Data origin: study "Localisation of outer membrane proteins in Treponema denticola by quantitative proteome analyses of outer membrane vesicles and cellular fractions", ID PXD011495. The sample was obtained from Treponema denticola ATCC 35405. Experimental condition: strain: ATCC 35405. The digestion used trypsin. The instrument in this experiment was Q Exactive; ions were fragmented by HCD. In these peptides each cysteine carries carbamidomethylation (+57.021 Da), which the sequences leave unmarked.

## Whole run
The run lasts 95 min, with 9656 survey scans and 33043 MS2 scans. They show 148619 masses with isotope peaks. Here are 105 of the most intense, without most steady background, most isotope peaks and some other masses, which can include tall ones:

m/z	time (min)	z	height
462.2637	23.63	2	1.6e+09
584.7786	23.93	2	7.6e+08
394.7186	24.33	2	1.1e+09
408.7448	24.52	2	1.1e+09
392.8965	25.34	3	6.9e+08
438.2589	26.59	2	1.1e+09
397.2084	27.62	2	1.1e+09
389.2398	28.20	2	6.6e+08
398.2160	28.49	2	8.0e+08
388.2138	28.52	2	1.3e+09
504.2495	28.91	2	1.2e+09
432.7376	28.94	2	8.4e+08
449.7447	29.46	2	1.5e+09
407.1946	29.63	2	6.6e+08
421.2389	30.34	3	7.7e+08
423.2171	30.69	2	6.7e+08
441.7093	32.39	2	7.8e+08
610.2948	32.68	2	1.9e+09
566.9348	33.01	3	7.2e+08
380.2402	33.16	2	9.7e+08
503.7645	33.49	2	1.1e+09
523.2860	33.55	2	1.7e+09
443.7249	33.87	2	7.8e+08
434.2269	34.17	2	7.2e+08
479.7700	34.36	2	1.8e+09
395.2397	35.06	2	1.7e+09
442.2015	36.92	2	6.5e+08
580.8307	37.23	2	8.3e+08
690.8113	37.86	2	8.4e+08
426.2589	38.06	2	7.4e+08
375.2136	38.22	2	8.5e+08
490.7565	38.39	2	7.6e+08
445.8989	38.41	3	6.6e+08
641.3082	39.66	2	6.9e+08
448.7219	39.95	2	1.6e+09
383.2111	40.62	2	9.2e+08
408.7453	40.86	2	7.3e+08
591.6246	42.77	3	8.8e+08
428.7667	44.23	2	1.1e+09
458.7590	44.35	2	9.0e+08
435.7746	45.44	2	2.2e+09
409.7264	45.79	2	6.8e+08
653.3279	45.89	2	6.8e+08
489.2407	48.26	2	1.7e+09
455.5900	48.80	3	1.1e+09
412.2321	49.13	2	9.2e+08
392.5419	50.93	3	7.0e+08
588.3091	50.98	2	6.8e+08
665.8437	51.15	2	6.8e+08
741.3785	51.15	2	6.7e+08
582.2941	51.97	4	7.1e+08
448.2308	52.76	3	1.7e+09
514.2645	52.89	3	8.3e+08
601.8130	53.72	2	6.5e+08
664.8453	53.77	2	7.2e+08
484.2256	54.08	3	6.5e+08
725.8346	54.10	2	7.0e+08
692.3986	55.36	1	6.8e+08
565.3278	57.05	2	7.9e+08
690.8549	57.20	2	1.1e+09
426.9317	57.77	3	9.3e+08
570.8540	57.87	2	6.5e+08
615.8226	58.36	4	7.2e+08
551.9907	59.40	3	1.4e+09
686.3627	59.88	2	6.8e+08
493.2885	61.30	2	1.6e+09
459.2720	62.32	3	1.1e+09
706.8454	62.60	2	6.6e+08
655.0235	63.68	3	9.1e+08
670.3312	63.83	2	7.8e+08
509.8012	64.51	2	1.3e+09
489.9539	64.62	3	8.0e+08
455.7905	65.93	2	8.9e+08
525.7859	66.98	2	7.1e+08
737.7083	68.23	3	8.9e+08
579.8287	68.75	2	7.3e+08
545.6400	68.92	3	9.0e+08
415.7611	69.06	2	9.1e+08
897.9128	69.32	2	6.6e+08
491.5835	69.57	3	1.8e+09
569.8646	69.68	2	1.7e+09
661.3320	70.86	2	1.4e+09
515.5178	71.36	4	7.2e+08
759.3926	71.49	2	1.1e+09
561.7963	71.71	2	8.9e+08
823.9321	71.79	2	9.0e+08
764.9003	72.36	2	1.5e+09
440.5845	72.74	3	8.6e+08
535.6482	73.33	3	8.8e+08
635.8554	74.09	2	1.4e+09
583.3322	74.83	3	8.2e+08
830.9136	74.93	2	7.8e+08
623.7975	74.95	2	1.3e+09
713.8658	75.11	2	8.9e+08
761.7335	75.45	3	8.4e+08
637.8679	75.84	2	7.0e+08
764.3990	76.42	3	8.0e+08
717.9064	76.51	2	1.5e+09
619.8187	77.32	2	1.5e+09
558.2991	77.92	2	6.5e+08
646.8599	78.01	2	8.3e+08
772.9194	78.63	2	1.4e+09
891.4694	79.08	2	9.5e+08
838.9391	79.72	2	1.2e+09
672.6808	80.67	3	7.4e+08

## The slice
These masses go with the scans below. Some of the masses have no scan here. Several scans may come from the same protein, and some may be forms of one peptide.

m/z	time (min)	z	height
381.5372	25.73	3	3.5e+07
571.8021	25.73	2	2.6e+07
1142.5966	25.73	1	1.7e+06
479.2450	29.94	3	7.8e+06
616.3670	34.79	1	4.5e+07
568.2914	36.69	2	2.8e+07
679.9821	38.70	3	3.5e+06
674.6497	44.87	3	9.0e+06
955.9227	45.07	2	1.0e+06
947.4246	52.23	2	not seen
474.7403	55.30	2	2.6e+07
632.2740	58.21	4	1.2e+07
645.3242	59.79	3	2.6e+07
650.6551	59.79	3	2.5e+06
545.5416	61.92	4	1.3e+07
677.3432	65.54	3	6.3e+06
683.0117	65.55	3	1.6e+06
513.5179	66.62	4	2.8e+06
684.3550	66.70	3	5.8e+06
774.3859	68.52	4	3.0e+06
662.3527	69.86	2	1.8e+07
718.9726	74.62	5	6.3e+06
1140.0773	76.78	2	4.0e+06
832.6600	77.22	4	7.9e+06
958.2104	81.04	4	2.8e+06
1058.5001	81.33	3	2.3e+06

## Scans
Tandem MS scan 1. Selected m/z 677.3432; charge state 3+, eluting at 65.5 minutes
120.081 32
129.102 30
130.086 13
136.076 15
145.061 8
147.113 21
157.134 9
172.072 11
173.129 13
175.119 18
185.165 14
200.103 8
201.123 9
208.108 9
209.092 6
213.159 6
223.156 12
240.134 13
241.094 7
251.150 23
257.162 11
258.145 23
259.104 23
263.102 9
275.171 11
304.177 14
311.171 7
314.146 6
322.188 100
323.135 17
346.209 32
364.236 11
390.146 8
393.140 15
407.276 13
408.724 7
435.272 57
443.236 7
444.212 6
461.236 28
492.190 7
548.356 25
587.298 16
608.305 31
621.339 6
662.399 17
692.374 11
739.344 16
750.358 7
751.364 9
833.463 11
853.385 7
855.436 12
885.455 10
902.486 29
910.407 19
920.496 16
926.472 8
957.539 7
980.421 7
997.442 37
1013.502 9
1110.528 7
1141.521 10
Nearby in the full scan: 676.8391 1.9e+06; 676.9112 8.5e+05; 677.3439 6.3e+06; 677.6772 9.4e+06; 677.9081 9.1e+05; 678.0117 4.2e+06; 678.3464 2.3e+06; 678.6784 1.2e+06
Peak identities:
y1 +K: 147.113
y2 +Q: 275.171
y3 +A: 346.209
y4 +D: 461.236
y5 +F: 608.305
y6 +M: 739.344
y7 +N: 853.385
y8 +G: 910.407
y9 +S: 997.442
y10 +I: 1110.528
b3 +ALH: 322.188
b4 +I: 435.272
b5 +I: 548.356
b6 +N: 662.399
b8 +NG: 833.463
b9 +S: 920.496
y1-H2O: 129.102
y1-NH3: 130.086
y2-H2O: 257.162
y2-NH3: 258.145
y4-NH3: 444.212
y9-NH3: 980.421
b3-H2O: 304.177
b8-NH3^2: 408.724
b9-H2O: 902.486
a2: 157.134
a4: 407.276
GS internal: 145.061
NG internal: 172.072
SI-CO internal: 173.129
AQ internal: 200.103
SI internal: 201.123
LH-CO internal: 223.156
NGS-H2O internal: 241.094
LH internal: 251.150
NGS internal: 259.104
FD internal: 263.102
LHI internal: 364.236
SGNM internal: 390.146
imm F: 120.081
First choice: ALHIINNGSISGNMFDAQK
Confidence in the match: 99%
Alternative assignments: none in contention
From: Modulator of DNA gyrase family protein (TDE_1310, Q73N46)

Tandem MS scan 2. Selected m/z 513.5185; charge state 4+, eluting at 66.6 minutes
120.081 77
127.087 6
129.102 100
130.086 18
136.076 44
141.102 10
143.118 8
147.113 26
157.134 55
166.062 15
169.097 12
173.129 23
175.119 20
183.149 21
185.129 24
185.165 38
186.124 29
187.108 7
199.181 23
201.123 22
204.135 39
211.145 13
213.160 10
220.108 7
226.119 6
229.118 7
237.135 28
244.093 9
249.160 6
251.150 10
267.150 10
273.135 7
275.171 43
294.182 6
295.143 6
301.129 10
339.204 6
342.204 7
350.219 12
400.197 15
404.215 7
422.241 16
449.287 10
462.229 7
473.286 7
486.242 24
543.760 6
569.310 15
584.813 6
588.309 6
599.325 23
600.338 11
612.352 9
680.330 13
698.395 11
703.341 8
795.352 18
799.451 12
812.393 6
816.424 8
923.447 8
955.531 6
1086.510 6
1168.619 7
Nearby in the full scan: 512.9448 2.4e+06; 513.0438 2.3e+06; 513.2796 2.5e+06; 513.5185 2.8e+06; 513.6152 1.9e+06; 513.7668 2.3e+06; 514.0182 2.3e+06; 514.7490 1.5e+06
Peak identities:
y1 +K: 147.113
y2 +G: 204.135
y3 +A: 275.171
y4 +E: 404.215
y6 +FE: 680.330
y7 +D: 795.352
y8 +K: 923.447
y8^2: 462.229
y9 +Y: 1086.510
y9^2: 543.760
y1-H2O: 129.102
y1-NH3: 130.086
y2-NH3: 187.108
a2: 186.124
VLH internal: 350.219
imm F: 120.081
imm Y: 136.076
First choice: NVLHTSLTVYKDFEEAGK
Confidence in the match: 90%
Alternative assignments: none in contention
From: Modulator of DNA gyrase family protein (TDE_1310, Q73N46)

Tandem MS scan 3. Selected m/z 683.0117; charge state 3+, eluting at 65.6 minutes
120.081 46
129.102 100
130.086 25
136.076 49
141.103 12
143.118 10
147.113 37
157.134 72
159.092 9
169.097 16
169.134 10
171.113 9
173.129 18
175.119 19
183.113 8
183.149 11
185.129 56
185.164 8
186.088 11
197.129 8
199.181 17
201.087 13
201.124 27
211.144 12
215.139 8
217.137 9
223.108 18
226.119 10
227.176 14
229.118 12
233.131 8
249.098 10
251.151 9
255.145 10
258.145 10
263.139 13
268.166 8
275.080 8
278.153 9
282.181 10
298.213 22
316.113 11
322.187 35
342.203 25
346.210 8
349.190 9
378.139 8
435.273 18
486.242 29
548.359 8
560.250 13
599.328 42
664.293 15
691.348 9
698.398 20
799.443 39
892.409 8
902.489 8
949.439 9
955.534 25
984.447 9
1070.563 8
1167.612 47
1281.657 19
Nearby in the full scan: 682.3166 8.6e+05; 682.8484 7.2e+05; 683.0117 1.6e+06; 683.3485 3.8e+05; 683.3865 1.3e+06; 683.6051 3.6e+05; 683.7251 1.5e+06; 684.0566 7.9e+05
Peak identities:
y1 +K: 147.113
y3 +AQ: 346.210
b2 +AL: 185.129
b3 +H: 322.187
b4 +I: 435.273
b5 +I: 548.359
y1-H2O: 129.102
y1-NH3: 130.086
y2-NH3: 258.145
y9-CH4SO: 949.439
b9-H2O: 902.489
a2: 157.134
imm F: 120.081
First choice: ALHIINNGSISGNM(+15.99)FDAQK picked at isotope +1
Confidence in the match: 75%
Alternative assignments: something else 25%
From: Modulator of DNA gyrase family protein (TDE_1310, Q73N46), if the peptide is right

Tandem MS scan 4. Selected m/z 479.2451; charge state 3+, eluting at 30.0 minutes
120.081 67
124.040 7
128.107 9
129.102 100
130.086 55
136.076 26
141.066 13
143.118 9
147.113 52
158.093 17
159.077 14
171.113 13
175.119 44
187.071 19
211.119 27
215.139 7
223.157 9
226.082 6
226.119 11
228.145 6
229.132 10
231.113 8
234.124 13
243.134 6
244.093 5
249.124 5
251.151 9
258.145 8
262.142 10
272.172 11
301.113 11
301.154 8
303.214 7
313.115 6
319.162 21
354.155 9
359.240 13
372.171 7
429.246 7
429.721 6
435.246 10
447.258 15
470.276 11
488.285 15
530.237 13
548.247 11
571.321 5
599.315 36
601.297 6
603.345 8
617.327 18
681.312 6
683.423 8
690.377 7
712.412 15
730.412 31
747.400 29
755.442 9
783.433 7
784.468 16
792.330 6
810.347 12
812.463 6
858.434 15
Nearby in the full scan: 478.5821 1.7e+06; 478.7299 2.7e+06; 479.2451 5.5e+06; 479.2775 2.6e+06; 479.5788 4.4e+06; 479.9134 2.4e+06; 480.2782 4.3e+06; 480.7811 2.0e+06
Peak identities:
y1 +K: 147.113
y2 +D: 262.142
y3 +G: 319.162
y4 +K: 447.258
y6 +GV: 603.345
y7 +S: 690.377
y8 +G: 747.400
b2 +LG: 171.113
y1-H2O: 129.102
y1-NH3: 130.086
y3-H2O: 301.154
y4-H2O: 429.246
y9-NH3: 858.434
y9-NH3^2: 429.721
a2: 143.118
GEN internal: 301.113
imm F: 120.081
First choice: LGENFQGSGVKGDK
Confidence in the match: 99%
Alternative assignments: none in contention
From: Modulator of DNA gyrase family protein (TDE_1310, Q73N46)
Another precursor seems to contribute: ARLEEIAR [z=2] - y1 175.119, b2 228.145, y3 359.240, b4 470.276, y4 488.285, b5 599.315, y5 617.327, y6 730.412, b7 783.433

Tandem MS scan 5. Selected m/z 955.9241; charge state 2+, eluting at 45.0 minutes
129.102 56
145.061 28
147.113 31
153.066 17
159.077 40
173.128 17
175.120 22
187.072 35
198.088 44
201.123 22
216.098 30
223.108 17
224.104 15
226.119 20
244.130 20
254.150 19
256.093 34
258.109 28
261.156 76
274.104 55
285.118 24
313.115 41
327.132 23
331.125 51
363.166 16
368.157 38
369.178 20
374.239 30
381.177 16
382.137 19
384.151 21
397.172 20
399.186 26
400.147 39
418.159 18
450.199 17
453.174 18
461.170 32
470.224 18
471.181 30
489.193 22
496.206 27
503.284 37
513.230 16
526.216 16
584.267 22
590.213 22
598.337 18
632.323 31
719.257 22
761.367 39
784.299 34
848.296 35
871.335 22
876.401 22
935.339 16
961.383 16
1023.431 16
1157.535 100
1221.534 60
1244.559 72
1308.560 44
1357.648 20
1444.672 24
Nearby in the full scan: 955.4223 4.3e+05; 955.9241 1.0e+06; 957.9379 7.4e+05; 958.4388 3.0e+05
Peak identities:
y1 +K: 147.113
y2 +N: 261.156
y3 +I: 374.239
y4 +E: 503.284
y5 +E: 632.323
y6 +E: 761.367
y7 +D: 876.401
y8 +M(+15.99): 1023.431
y10 +PT: 1221.534
y11 +S: 1308.560
b2 +GS: 145.061
b3 +A: 216.098
b4 +D: 331.125
b6 +AS: 489.193
y1-H2O: 129.102
y2-NH3: 244.130
y10-CH4SO: 1157.535
y11-CH4SO: 1244.559
y12-CH4SO: 1357.648
y13-CH4SO: 1444.672
b3-H2O: 198.088
b4-H2O: 313.115
b5-H2O: 384.151
b6-H2O: 471.181
b7-H2O: 584.267
SAD-H2O internal: 256.093
ADA internal: 258.109
SAD internal: 274.104
PTM(+15.99)D internal: 461.170
PTM(+15.99)DE internal: 590.213
PTM(+15.99)DEE internal: 719.257
First choice: GSADASLSPTM(+15.99)DEEEINK picked at isotope +1
Confidence in the match: 99%
Alternative assignments: none in contention
From: Modulator of DNA gyrase family protein (TDE_1310, Q73N46)

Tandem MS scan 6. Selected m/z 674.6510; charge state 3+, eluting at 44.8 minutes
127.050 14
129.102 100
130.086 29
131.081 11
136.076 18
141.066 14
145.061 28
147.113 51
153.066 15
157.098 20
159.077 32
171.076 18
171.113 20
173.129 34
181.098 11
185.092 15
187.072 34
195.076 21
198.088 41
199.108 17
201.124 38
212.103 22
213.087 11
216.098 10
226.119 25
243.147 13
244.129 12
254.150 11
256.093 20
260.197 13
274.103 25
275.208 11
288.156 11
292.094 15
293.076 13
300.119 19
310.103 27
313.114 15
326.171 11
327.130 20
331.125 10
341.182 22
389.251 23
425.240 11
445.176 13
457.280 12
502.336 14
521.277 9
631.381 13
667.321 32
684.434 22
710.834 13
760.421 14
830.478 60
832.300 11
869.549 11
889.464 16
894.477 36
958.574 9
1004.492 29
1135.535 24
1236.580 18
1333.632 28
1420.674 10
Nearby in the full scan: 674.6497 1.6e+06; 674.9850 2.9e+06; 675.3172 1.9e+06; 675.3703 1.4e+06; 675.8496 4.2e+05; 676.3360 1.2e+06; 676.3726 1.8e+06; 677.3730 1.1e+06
Peak identities:
y1 +K: 147.113
y2 +K: 275.208
y3 +N: 389.251
y4 +I: 502.336
y5 +E: 631.381
y6 +E: 760.421
y7 +E: 889.464
y8 +D: 1004.492
y9 +M: 1135.535
y10 +T: 1236.580
y11 +P: 1333.632
y11^2: 667.321
y12 +S: 1420.674
y12^2: 710.834
b2 +GS: 145.061
b3 +A: 216.098
b4 +D: 331.125
y1-H2O: 129.102
y1-NH3: 130.086
b2-H2O: 127.050
b3-H2O: 198.088
b4-H2O: 313.114
SAD-H2O internal: 256.093
SAD internal: 274.103
SLS internal: 288.156
PTMD internal: 445.176
First choice: GSADASLSPTMDEEEINKK
Confidence in the match: 99%
Alternative assignments: none in contention
From: Modulator of DNA gyrase family protein (TDE_1310, Q73N46)

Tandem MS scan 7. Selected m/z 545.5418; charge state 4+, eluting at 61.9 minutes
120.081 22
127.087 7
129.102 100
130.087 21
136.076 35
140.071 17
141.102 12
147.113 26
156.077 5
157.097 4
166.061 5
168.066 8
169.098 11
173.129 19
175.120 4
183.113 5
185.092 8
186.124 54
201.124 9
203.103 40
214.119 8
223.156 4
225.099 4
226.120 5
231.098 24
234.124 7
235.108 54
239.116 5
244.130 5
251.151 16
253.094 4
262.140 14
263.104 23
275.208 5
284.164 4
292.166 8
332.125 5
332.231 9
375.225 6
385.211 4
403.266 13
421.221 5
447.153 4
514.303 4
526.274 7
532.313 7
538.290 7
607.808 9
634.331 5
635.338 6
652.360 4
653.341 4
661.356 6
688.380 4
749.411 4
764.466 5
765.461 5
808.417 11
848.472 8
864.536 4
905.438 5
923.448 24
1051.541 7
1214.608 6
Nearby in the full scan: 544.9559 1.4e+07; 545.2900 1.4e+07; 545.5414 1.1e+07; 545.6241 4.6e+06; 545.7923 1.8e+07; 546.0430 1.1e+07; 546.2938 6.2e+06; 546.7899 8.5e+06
Relative to scan 2, the neutral mass is about 128.09 Da heavier. Shared peaks include that scan's y1. Moved by the same mass: scan 2's y2 to 332.231 (y3 here), y3 to 403.266 (y4 here), y4 to 532.313 (y5 here), y6 to 808.417 (y7 here), y7 to 923.448 (y8 here).
Peak identities:
y1 +K: 147.113
y2 +K: 275.208
y3 +G: 332.231
y4 +A: 403.266
y5 +E: 532.313
y6 +E: 661.356
y7 +F: 808.417
y8 +D: 923.448
y9 +K: 1051.541
y9^2: 526.274
y10 +Y: 1214.608
y10^2: 607.808
b2 +NV: 214.119
y1-H2O: 129.102
y1-NH3: 130.087
y5-H2O: 514.303
y8-H2O: 905.438
b6-H2O: 634.331
b8-H2O: 848.472
a2: 186.124
imm F: 120.081
imm Y: 136.076
First choice: NVLHTSLTVYKDFEEAGKK
Confidence in the match: 99%
Alternative assignments: none in contention
From: Modulator of DNA gyrase family protein (TDE_1310, Q73N46)

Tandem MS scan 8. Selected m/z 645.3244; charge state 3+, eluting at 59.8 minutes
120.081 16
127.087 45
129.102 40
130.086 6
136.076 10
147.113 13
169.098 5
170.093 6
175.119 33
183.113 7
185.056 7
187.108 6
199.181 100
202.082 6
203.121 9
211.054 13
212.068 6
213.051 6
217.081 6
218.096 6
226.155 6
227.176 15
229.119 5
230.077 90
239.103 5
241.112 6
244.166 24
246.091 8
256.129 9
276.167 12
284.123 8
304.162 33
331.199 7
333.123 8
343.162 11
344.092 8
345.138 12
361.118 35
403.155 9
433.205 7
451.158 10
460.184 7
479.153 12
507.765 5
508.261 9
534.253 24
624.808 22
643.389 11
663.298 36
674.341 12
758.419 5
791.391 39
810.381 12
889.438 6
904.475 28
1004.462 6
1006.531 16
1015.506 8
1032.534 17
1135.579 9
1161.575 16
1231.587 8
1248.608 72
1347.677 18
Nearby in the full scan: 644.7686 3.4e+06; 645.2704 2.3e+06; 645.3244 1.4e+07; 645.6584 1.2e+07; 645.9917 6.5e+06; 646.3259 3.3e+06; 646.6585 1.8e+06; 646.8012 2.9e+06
Peak identities:
y1 +R: 175.119
y2 +E: 304.162
y3 +E: 433.205
y4 +T: 534.253
y5 +E: 663.298
y6 +K: 791.391
y7 +L: 904.475
y8 +Q: 1032.534
y9 +E: 1161.575
y10 +S: 1248.608
y10^2: 624.808
y11 +V: 1347.677
y11^2: 674.341
b2 +LI: 227.176
y8-NH3: 1015.506
y8-H2O^2: 507.765
y8-NH3^2: 508.261
y10-NH3: 1231.587
a2: 199.181
VS-H2O internal: 169.098
VS internal: 187.108
DN-CO internal: 202.082
SE internal: 217.081
NM-CO internal: 218.096
ID internal: 229.119
DN internal: 230.077
NM internal: 246.091
IDN internal: 343.162
SEQ internal: 345.138
DNM internal: 361.118
DNMV internal: 460.184
First choice: LIDNMVSEQLKETEER
Confidence in the match: 99%
Alternative assignments: none in contention
From: Modulator of DNA gyrase family protein (TDE_1310, Q73N46)

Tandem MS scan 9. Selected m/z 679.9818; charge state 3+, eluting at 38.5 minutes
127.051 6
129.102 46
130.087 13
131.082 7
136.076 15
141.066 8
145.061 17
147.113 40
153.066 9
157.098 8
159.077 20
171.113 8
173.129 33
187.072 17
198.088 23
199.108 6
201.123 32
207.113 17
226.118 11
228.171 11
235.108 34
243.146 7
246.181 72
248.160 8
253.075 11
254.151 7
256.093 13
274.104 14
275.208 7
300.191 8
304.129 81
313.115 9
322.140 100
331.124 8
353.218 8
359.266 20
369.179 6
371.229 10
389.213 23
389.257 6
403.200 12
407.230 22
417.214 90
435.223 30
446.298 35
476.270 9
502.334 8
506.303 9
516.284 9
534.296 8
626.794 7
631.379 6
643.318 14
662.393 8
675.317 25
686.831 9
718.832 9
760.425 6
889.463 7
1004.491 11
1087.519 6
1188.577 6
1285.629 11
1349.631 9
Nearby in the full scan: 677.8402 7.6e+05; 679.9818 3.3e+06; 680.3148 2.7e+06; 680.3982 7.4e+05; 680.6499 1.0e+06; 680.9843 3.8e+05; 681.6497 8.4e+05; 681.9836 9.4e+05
Compared with scan 6, the neutral mass is about 15.99 Da heavier. Recurring here: that scan's b4, y1, y2, y4, y5, y6, y7 and y8. Shifted by that mass, divided by the ion's charge: scan 6's y11 to 1349.631, y11^2 to 675.317, y12^2 to 718.832.
Peak identities:
y1 +K: 147.113
y2 +K: 275.208
y4 +IN: 502.334
y5 +E: 631.379
y6 +E: 760.425
y7 +E: 889.463
y8 +D: 1004.491
y10^2 +TM(+15.99): 626.794
y11 +P: 1349.631
y11^2: 675.317
y12^2 +S: 718.832
b2 +GS: 145.061
b4 +AD: 331.124
y1-H2O: 129.102
y1-NH3: 130.087
y10-CH4SO: 1188.577
y11-CH4SO: 1285.629
y11-CH4SO^2: 643.318
y12-CH4SO^2: 686.831
b2-H2O: 127.051
b3-H2O: 198.088
b4-H2O: 313.115
First choice: GSADASLSPTM(+15.99)DEEEINKK
Confidence in the match: 99%
Alternative assignments: none in contention
From: Modulator of DNA gyrase family protein (TDE_1310, Q73N46)

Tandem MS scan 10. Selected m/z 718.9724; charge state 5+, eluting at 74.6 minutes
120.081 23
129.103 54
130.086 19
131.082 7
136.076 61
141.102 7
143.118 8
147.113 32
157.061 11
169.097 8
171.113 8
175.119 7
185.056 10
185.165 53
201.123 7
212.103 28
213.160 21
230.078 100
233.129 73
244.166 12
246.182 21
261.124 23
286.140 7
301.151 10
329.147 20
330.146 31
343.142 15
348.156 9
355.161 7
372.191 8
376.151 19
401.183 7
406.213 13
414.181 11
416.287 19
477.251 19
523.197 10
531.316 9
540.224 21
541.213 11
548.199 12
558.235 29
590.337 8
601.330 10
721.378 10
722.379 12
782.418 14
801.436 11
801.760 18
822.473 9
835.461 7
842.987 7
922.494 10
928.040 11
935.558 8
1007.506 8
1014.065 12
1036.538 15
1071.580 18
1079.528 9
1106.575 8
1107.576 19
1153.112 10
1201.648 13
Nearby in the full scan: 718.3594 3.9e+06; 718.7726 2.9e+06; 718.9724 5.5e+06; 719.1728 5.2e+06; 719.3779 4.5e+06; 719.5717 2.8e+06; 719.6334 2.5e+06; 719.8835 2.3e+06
Peak identities:
y1 +K: 147.113
y2 +V: 246.182
y4 +GI: 416.287
y5 +D: 531.316
y7 +YK: 822.473
y8 +L: 935.558
y10^2 +HE: 601.330
y14^2: 842.987
y16^2 +GL: 928.040
y18^2 +GD: 1014.065
y19^2 +D: 1071.580
y20^2 +Y: 1153.112
b2 +LV: 213.160
y1-H2O: 129.103
y1-NH3: 130.086
a2: 185.165
GDG internal: 230.078
DGL internal: 286.140
KDG internal: 301.151
SPY-H2O internal: 330.146
PNM internal: 343.142
SPY internal: 348.156
PYD internal: 376.151
PNMA internal: 414.181
PYDGD internal: 548.199
PNMAGS internal: 558.235
imm Y: 136.076
First choice: LVPNMAGSPYSAPYDGDGLLLKEHELYKDGIVK picked at isotope +1
Confidence in the match: 85%
Alternative assignments: something else 15%
From: Modulator of DNA gyrase family protein (TDE_1310, Q73N46)

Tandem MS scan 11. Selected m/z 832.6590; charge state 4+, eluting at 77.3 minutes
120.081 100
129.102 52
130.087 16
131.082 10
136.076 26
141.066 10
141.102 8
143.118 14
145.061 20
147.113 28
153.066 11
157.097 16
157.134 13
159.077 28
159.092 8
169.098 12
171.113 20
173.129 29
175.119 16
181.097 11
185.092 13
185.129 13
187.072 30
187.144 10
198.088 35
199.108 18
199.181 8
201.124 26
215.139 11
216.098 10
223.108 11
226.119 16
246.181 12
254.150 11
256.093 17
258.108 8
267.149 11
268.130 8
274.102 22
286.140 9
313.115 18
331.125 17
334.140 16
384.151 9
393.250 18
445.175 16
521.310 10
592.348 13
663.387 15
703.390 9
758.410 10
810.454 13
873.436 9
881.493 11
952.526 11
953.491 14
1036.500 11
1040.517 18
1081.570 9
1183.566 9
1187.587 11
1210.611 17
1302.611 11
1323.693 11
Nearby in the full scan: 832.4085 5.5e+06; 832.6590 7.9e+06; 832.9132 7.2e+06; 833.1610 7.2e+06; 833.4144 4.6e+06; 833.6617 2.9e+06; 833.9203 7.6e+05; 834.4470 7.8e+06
Peak identities:
y1 +K: 147.113
y2 +V: 246.181
y3 +F: 393.250
y4 +Q: 521.310
y5 +A: 592.348
y6 +A: 663.387
y7 +F: 810.454
y8 +A: 881.493
y9 +A: 952.526
y10 +E: 1081.570
y11 +E: 1210.611
y12 +I: 1323.693
b2 +GS: 145.061
b3 +A: 216.098
b4 +D: 331.125
y1-H2O: 129.102
y1-NH3: 130.087
b3-H2O: 198.088
b4-H2O: 313.115
b5-H2O: 384.151
SAD-H2O internal: 256.093
ADA internal: 258.108
SPT-H2O internal: 268.130
SAD internal: 274.102
SPT internal: 286.140
PTMD internal: 445.175
imm F: 120.081
First choice: GSADASLSPTMDEEEINKKIEEAAFAAQFVK picked at isotope +1
Confidence in the match: 95%
Alternative assignments: none in contention
From: Modulator of DNA gyrase family protein (TDE_1310, Q73N46)

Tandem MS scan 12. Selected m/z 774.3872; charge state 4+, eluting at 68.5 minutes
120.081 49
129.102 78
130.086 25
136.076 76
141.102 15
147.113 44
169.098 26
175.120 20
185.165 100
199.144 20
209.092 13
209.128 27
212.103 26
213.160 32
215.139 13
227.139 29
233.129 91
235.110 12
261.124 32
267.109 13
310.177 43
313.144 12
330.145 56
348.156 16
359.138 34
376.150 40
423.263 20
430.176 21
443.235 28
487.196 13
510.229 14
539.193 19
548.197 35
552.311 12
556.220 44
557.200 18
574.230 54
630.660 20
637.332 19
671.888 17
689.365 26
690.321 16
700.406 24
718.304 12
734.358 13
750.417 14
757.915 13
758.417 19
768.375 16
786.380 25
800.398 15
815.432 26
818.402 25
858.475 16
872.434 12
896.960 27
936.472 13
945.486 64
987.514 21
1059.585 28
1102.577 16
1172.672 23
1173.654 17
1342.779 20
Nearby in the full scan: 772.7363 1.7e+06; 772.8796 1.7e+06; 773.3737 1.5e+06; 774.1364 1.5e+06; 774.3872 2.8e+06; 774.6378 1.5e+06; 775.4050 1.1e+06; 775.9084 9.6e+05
Peak identities:
y1 +K: 147.113
y2 +Y: 310.177
y3 +L: 423.263
y4 +E: 552.311
y5 +H: 689.365
y6 +E: 818.402
y8 +LK: 1059.585
y9 +L: 1172.672
y11 +GL: 1342.779
y11^2: 671.888
y13^2 +GD: 757.915
y14^2 +D: 815.432
y15^2 +Y: 896.960
y16^2 +P: 945.486
y16^3: 630.660
b2 +LV: 213.160
b8: 786.380
y1-H2O: 129.102
y1-NH3: 130.086
y6-H2O: 800.398
y16-H2O^2: 936.472
b8-H2O: 768.375
a2: 185.165
SPY-H2O internal: 330.145
SPY internal: 348.156
PNM(+15.99) internal: 359.138
PYD internal: 376.150
PNM(+15.99)A internal: 430.176
PNM(+15.99)AG internal: 487.196
PYDGD internal: 548.197
PNM(+15.99)AGS internal: 574.230
imm Y: 136.076
y13^2 isotope: 758.417
First choice: LVPNM(+15.99)AGSPYSAPYDGDGLLLKEHELYK picked at isotope +1
Confidence in the match: 98%
Alternative assignments: none in contention
From: Modulator of DNA gyrase family protein (TDE_1310, Q73N46)

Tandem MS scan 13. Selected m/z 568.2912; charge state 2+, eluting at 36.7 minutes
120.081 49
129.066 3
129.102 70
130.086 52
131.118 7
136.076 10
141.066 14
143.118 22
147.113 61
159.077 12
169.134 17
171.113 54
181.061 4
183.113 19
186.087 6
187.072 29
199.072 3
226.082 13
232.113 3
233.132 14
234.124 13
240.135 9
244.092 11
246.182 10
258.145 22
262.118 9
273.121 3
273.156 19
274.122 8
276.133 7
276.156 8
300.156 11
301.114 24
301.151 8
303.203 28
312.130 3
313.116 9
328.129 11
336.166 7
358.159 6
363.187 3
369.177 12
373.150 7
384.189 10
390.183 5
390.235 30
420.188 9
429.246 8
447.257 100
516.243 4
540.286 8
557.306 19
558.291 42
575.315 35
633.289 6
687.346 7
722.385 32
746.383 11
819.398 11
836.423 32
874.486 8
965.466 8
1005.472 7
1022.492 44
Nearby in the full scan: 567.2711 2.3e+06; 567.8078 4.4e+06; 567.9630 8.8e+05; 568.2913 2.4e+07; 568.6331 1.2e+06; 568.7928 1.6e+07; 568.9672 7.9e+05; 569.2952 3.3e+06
Against scan 4, the neutral mass is about 300.15 Da lighter. Shared peaks include scan 4's b2 and y1. Moved by the same mass: that scan's y6 to 303.203 (y3 here), y7 to 390.235 (y4 here), y8 to 447.257 (y5 here).
Peak identities:
y1 +K: 147.113
y2 +V: 246.182
y3 +G: 303.203
y4 +S: 390.235
y5 +G: 447.257
y6 +Q: 575.315
y7 +F: 722.385
y8 +N: 836.423
y9 +E: 965.466
y10 +G: 1022.492
b2 +LG: 171.113
b3 +E: 300.156
y1-H2O: 129.102
y1-NH3: 130.086
y5-H2O: 429.246
y6-H2O: 557.306
y6-NH3: 558.291
y8-NH3: 819.398
y10-NH3: 1005.472
a2: 143.118
GE-CO internal: 159.077
QG internal: 186.087
GE internal: 187.072
EN-H2O internal: 226.082
NF-CO internal: 234.124
EN internal: 244.092
NF internal: 262.118
QGS internal: 273.121
FQ internal: 276.133
GEN internal: 301.114
GSGV internal: 301.151
FQGS internal: 420.188
imm F: 120.081
First choice: LGENFQGSGVK
Confidence in the match: 99%
Alternative assignments: none in contention
From: Modulator of DNA gyrase family protein (TDE_1310, Q73N46)

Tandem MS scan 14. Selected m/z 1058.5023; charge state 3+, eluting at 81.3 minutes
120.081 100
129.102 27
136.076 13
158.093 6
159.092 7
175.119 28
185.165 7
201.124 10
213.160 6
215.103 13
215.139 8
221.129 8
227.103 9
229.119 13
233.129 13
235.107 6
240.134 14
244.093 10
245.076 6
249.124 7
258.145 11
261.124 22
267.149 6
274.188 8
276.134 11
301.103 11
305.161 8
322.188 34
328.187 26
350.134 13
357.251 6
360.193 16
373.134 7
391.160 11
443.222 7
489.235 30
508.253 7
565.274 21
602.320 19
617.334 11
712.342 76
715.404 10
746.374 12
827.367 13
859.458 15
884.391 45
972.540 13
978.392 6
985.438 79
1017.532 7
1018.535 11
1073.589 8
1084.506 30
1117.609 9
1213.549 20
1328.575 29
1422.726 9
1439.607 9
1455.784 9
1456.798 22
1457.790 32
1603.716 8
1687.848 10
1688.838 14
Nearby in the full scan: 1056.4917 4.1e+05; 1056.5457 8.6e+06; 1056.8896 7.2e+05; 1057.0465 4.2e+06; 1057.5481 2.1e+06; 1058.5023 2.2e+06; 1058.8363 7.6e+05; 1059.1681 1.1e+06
Peak identities:
y1 +R: 175.119
y2 +F: 322.188
y4 +GE: 508.253
y5 +G: 565.274
y6 +F: 712.342
y7 +D: 827.367
y8 +G: 884.391
y9 +T: 985.438
y10 +V: 1084.506
y11 +E: 1213.549
y12 +D: 1328.575
y14 +FQ: 1603.716
b2 +KE: 258.145
b5 +PYV: 617.334
b6 +E: 746.374
b7 +I: 859.458
b8 +L: 972.540
b9 +T: 1073.589
b12 +FSD: 1422.726
y1-NH3: 158.093
y2-NH3: 305.161
y13-NH3: 1439.607
b2-H2O: 240.134
b10-NH3^2: 602.320
VT internal: 201.124
LT internal: 215.139
TF-CO internal: 221.129
EP internal: 227.103
VE internal: 229.119
PY-CO internal: 233.129
FS internal: 235.107
QD internal: 244.093
DE internal: 245.076
TF internal: 249.124
PY internal: 261.124
FQ internal: 276.134
FSD internal: 350.134
PYV internal: 360.193
QDE internal: 373.134
FQD internal: 391.160
EPYV internal: 489.235
PYVEIL internal: 715.404
imm F: 120.081
imm Y: 136.076
First choice: KEPYVEILTFSDFFQDEVTGDFGGEFR picked at isotope +1
Confidence in the match: 99%
Alternative assignments: none in contention
From: Modulator of DNA gyrase family protein (TDE_1310, Q73N46)

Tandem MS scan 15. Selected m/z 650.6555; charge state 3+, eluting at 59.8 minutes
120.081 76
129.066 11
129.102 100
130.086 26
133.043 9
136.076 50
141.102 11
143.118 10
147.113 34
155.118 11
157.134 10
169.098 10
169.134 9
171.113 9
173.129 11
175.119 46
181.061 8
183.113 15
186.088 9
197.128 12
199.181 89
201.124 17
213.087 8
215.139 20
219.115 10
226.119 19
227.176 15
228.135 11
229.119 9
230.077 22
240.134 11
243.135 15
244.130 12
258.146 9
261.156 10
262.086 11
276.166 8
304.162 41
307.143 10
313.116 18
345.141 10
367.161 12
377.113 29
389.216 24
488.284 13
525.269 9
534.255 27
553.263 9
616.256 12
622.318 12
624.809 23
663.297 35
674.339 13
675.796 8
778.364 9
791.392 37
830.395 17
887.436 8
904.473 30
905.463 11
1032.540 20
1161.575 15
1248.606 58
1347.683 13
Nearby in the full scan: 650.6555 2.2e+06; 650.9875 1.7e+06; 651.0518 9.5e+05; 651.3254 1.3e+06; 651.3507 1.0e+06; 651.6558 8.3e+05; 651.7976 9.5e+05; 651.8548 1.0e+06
Relative to scan 8, this peptide measures about 15.99 Da heavier. Recurring here: scan 8's y6, y7, y8, y9, y10, y10^2, y11 and y11^2.
Peak identities:
y1 +R: 175.119
y2 +E: 304.162
y4 +TE: 534.255
y5 +E: 663.297
y6 +K: 791.392
y7 +L: 904.473
y8 +Q: 1032.540
y9 +E: 1161.575
y10 +S: 1248.606
y10^2: 624.809
y11 +V: 1347.683
y11^2: 674.339
b2 +LI: 227.176
y7-NH3: 887.436
a2: 199.181
SEQ internal: 345.141
DNM(+15.99) internal: 377.113
First choice: LIDNM(+15.99)VSEQLKETEER
Confidence in the match: 99%
Alternative assignments: none in contention
From: Modulator of DNA gyrase family protein (TDE_1310, Q73N46)

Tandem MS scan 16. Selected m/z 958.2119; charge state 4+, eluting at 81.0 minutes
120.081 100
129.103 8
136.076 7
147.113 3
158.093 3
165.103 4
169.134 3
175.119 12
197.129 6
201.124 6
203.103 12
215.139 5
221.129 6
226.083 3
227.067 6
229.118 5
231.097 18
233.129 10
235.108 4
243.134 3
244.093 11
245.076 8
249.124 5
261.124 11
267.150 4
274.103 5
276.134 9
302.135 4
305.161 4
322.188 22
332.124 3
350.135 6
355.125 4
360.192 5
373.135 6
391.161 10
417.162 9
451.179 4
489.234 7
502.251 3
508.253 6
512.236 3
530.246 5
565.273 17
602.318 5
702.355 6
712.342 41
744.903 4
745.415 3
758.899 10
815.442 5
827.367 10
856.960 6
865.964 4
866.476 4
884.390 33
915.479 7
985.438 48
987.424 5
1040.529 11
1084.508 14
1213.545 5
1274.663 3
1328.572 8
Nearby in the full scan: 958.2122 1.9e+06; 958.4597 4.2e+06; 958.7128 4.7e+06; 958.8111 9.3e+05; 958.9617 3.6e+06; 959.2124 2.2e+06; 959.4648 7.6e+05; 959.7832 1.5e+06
Peak identities:
y1 +R: 175.119
y2 +F: 322.188
y4 +GE: 508.253
y5 +G: 565.273
y6 +F: 712.342
y7 +D: 827.367
y8 +G: 884.390
y9 +T: 985.438
y10 +V: 1084.508
y11 +E: 1213.545
y12 +D: 1328.572
b2 +TE: 231.097
b3 +A: 302.135
b4 +D: 417.162
b5 +L: 530.246
b8 +KKE: 915.479
b11 +PYV: 1274.663
b12^2 +E: 702.355
b13^2 +I: 758.899
b14^2 +L: 815.442
b15^2 +T: 865.964
b18^2 +FSD: 1040.529
y1-NH3: 158.093
y2-NH3: 305.161
b5-H2O: 512.236
b15-H2O^2: 856.960
a2: 203.103
a5: 502.251
LT-H2O internal: 197.129
VT internal: 201.124
LT internal: 215.139
TF-CO internal: 221.129
DE-H2O internal: 227.067
DL internal: 229.118
PY-CO internal: 233.129
FS internal: 235.108
EI internal: 243.134
QD internal: 244.093
DE internal: 245.076
TF internal: 249.124
PY internal: 261.124
TGD internal: 274.103
FQ internal: 276.134
FSD-H2O internal: 332.124
FSD internal: 350.135
QDE-H2O internal: 355.125
PYV internal: 360.192
QDE internal: 373.135
FQD internal: 391.161
TFSD internal: 451.179
EPYV internal: 489.234
PYVEI internal: 602.318
imm F: 120.081
imm Y: 136.076
First choice: TEADLKKEPYVEILTFSDFFQDEVTGDFGGEFR
Confidence in the match: 99%
Alternative assignments: none in contention
From: Modulator of DNA gyrase family protein (TDE_1310, Q73N46)

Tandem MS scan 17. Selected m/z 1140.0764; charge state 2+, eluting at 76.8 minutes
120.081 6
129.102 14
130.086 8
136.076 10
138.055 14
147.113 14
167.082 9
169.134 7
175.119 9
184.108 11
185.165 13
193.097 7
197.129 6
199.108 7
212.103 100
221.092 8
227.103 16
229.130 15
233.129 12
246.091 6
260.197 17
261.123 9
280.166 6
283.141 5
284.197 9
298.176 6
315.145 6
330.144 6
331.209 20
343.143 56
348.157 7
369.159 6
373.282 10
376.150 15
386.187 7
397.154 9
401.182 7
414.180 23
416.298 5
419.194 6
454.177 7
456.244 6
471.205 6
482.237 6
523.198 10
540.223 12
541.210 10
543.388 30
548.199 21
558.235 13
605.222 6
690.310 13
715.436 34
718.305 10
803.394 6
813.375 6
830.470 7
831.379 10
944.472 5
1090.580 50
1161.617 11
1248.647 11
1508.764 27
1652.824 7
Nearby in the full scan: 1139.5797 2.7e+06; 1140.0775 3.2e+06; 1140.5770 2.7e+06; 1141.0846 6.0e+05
Peak identities:
y1 +K: 147.113
y2 +L: 260.197
y3 +L: 373.282
y5 +GL: 543.388
y7 +GD: 715.436
y8 +D: 830.470
y10 +PY: 1090.580
y11 +A: 1161.617
y12 +S: 1248.647
y14 +PY: 1508.764
y16 +GS: 1652.824
y1-H2O: 129.102
y1-NH3: 130.086
a2: 185.165
GLL internal: 284.197
SPY-H2O internal: 330.144
PNM internal: 343.143
SPY internal: 348.157
PYD internal: 376.150
PNMA internal: 414.180
PYSA internal: 419.194
PNMAG internal: 471.205
PYDGD internal: 548.199
PNMAGS internal: 558.235
PYDGDG internal: 605.222
imm Y: 136.076
First choice: LVPNMAGSPYSAPYDGDGLLLK picked at isotope +1
Confidence in the match: 98%
Alternative assignments: none in contention
From: Modulator of DNA gyrase family protein (TDE_1310, Q73N46)

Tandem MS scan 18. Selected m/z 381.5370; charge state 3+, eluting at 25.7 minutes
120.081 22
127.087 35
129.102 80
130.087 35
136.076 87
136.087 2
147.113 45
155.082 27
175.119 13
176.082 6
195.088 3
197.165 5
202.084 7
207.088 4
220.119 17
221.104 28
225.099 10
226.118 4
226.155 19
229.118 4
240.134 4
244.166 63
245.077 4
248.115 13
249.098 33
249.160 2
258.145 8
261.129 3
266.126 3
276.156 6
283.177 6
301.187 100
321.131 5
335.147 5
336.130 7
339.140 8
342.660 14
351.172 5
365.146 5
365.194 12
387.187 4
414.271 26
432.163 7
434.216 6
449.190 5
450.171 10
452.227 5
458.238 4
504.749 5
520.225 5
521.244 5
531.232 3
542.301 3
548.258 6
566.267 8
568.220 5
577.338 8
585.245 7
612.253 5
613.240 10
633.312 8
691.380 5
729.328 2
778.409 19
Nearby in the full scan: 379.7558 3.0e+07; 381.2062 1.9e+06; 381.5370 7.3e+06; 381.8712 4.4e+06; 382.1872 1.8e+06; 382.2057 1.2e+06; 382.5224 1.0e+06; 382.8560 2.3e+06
Peak identities:
y1 +K: 147.113
y2 +P: 244.166
y3 +G: 301.187
y4 +L: 414.271
y5 +Y: 577.338
y6 +N: 691.380
y7 +S: 778.409
y8^2 +H: 458.238
b3 +VQH: 365.194
b4 +S: 452.227
b5 +N: 566.267
b6 +Y: 729.328
y1-H2O: 129.102
y1-NH3: 130.087
y2-H2O: 226.155
y3-H2O: 283.177
b4-H2O: 434.216
b5-H2O: 548.258
GP-CO internal: 127.087
GP internal: 155.082
SN internal: 202.084
HS-H2O internal: 207.088
HS internal: 225.099
QH internal: 266.126
HSN-H2O internal: 321.131
HSN internal: 339.140
SNY internal: 365.146
imm Y: 136.076
First choice: VQHSNYLGPK
Confidence in the match: 99%
Alternative assignments: none in contention
From: Modulator of DNA gyrase family protein (TDE_1310, Q73N46)

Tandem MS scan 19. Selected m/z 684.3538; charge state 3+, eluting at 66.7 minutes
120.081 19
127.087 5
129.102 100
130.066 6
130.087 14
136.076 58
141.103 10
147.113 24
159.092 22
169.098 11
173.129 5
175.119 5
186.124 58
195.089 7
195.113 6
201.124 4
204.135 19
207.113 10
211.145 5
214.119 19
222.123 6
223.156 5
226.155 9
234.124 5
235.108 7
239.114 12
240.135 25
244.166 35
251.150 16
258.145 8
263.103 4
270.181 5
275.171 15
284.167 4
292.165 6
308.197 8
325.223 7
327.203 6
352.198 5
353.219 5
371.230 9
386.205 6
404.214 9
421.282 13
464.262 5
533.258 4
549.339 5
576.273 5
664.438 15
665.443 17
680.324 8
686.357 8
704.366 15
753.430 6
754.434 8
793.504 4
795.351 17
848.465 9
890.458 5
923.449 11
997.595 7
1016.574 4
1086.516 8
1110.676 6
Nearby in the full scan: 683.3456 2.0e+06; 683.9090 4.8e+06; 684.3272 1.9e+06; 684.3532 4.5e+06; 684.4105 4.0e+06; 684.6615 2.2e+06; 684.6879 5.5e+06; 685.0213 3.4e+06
Same neutral mass as scan 2, at another charge and at about the same time. The peaks in common include scan 2's y1, y2, y3, y4, y6, y7, y8 and y9.
Peak identities:
y1 +K: 147.113
y2 +G: 204.135
y3 +A: 275.171
y4 +E: 404.214
y5 +E: 533.258
y6 +F: 680.324
y7 +D: 795.351
y8 +K: 923.449
y9 +Y: 1086.516
b2 +NV: 214.119
b3 +L: 327.203
b4 +H: 464.262
y1-H2O: 129.102
y1-NH3: 130.087
y3-NH3: 258.145
y4-H2O: 386.205
b8-H2O: 848.465
a2: 186.124
SL-CO internal: 173.129
SL internal: 201.124
LH-CO internal: 223.156
DF-CO internal: 235.108
HT internal: 239.114
LH internal: 251.150
DF internal: 263.103
YK internal: 292.165
LHT internal: 352.198
imm F: 120.081
imm Y: 136.076
First choice: NVLHTSLTVYKDFEEAGK
Confidence in the match: 99%
Alternative assignments: none in contention
From: Modulator of DNA gyrase family protein (TDE_1310, Q73N46)

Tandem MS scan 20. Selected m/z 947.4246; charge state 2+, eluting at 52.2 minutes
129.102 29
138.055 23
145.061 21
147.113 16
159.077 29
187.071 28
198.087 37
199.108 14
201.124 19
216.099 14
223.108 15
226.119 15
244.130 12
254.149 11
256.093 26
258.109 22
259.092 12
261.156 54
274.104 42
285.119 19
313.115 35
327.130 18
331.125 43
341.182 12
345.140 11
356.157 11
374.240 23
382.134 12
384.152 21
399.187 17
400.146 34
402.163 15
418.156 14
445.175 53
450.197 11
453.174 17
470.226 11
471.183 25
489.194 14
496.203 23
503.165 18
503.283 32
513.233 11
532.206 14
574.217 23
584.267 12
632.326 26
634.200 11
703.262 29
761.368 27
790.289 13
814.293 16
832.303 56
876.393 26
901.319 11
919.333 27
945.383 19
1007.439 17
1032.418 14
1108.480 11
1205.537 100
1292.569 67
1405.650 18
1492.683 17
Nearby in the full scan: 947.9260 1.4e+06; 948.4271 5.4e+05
Against scan 6, the neutral mass is about 128.10 Da lighter. The peaks in common include that scan's b2, b3, b4 and y1. Shifted by that mass: that scan's y3 to 261.156 (y2 here), y4 to 374.240 (y3 here), y5 to 503.283 (y4 here), y6 to 632.326 (y5 here), y7 to 761.368 (y6 here).
Peak identities:
y1 +K: 147.113
y2 +N: 261.156
y3 +I: 374.240
y4 +E: 503.283
y5 +E: 632.326
y6 +E: 761.368
y7 +D: 876.393
y8 +M: 1007.439
y9 +T: 1108.480
y10 +P: 1205.537
y11 +S: 1292.569
y12 +L: 1405.650
y13 +S: 1492.683
b2 +GS: 145.061
b3 +A: 216.099
b4 +D: 331.125
b5 +A: 402.163
b6 +S: 489.194
y1-H2O: 129.102
y2-NH3: 244.130
b3-H2O: 198.087
b4-H2O: 313.115
b5-H2O: 384.152
b6-H2O: 471.183
b7-H2O: 584.267
SA internal: 159.077
AD internal: 187.071
PT internal: 199.108
SL internal: 201.124
SAD-H2O internal: 256.093
ADA internal: 258.109
EE internal: 259.092
SAD internal: 274.104
SADA internal: 345.140
PTMD internal: 445.175
DEEE internal: 503.165
PTMDE internal: 574.217
PTMDEE internal: 703.262
First choice: GSADASLSPTMDEEEINK
Confidence in the match: 99%
Alternative assignments: none in contention
From: Modulator of DNA gyrase family protein (TDE_1310, Q73N46)

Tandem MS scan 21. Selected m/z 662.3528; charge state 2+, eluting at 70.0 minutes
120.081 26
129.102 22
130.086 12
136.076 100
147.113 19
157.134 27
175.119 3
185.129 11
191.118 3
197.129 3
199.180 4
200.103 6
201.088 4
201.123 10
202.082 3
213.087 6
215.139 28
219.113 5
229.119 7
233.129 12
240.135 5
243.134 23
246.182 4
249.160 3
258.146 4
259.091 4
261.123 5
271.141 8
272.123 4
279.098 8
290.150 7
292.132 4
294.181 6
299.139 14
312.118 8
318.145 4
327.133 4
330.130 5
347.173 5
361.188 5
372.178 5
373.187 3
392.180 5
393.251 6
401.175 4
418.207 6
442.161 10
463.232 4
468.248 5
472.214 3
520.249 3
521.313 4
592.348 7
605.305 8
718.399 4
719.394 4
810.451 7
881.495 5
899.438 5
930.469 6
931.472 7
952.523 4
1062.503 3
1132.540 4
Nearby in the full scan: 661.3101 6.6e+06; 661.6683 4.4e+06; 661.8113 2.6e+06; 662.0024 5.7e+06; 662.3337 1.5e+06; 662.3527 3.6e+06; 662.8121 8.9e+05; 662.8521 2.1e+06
Peak identities:
y1 +K: 147.113
y2 +V: 246.182
y3 +F: 393.251
y4 +Q: 521.313
y5 +A: 592.348
y7 +FA: 810.451
y8 +A: 881.495
y9 +A: 952.523
b2 +IE: 243.134
b3 +E: 372.178
y1-H2O: 129.102
y1-NH3: 130.086
y9-NH3^2: 468.248
a2: 215.139
AAQ internal: 271.141
EAA internal: 272.123
AAF internal: 290.150
EEA-H2O internal: 312.118
EEA internal: 330.130
AQF internal: 347.173
AAFA internal: 361.188
FAAQ internal: 418.207
imm F: 120.081
First choice: IEEAAFAAQFVK
Confidence in the match: 99%
Alternative assignments: none in contention
From: Modulator of DNA gyrase family protein (TDE_1310, Q73N46)

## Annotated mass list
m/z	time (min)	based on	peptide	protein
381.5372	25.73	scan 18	VQHSNYLGPK	Modulator of DNA gyrase family protein (Q73N46)
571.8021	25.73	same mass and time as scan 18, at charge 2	VQHSNYLGPK	Modulator of DNA gyrase family protein (Q73N46)
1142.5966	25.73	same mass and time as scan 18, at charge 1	VQHSNYLGPK	Modulator of DNA gyrase family protein (Q73N46)
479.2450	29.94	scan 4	LGENFQGSGVKGDK	Modulator of DNA gyrase family protein (Q73N46)
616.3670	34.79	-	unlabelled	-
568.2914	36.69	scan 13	LGENFQGSGVK	Modulator of DNA gyrase family protein (Q73N46)
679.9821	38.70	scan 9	GSADASLSPTM(+15.99)DEEEINKK	Modulator of DNA gyrase family protein (Q73N46)
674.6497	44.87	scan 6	GSADASLSPTMDEEEINKK	Modulator of DNA gyrase family protein (Q73N46)
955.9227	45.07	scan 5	GSADASLSPTM(+15.99)DEEEINK picked at isotope +1	Modulator of DNA gyrase family protein (Q73N46)
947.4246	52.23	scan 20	GSADASLSPTMDEEEINK	Modulator of DNA gyrase family protein (Q73N46)
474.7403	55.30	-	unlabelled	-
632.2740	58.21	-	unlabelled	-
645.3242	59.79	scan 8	LIDNMVSEQLKETEER	Modulator of DNA gyrase family protein (Q73N46)
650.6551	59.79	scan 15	LIDNM(+15.99)VSEQLKETEER	Modulator of DNA gyrase family protein (Q73N46)
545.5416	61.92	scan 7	NVLHTSLTVYKDFEEAGKK	Modulator of DNA gyrase family protein (Q73N46)
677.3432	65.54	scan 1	ALHIINNGSISGNMFDAQK	Modulator of DNA gyrase family protein (Q73N46)
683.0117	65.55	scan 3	ALHIINNGSISGNM(+15.99)FDAQK picked at isotope +1 (uncertain)	Modulator of DNA gyrase family protein (Q73N46), if the peptide is right
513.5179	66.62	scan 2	NVLHTSLTVYKDFEEAGK	Modulator of DNA gyrase family protein (Q73N46)
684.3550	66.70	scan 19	NVLHTSLTVYKDFEEAGK	Modulator of DNA gyrase family protein (Q73N46)
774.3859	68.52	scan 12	LVPNM(+15.99)AGSPYSAPYDGDGLLLKEHELYK picked at isotope +1	Modulator of DNA gyrase family protein (Q73N46)
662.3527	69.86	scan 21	IEEAAFAAQFVK	Modulator of DNA gyrase family protein (Q73N46)
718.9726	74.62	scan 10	LVPNMAGSPYSAPYDGDGLLLKEHELYKDGIVK picked at isotope +1	Modulator of DNA gyrase family protein (Q73N46)
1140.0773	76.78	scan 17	LVPNMAGSPYSAPYDGDGLLLK picked at isotope +1	Modulator of DNA gyrase family protein (Q73N46)
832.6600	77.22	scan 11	GSADASLSPTMDEEEINKKIEEAAFAAQFVK picked at isotope +1	Modulator of DNA gyrase family protein (Q73N46)
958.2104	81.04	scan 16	TEADLKKEPYVEILTFSDFFQDEVTGDFGGEFR	Modulator of DNA gyrase family protein (Q73N46)
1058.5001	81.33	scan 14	KEPYVEILTFSDFFQDEVTGDFGGEFR picked at isotope +1	Modulator of DNA gyrase family protein (Q73N46)

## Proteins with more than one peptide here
- Scans 1, 2, 4, 5, 6, 7, 8, 9, 10, 11, 12, 13, 14, 15, 16, 17, 18, 19, 20 and 21: 16 peptides of Modulator of DNA gyrase family protein (TDE_1310, Q73N46). These scans cover residues 44-62, 65-95, 201-216, 262-275, 280-312, 343-375, 384-402 and 411-420 of its 432 residues. Scan 3 may belong here too.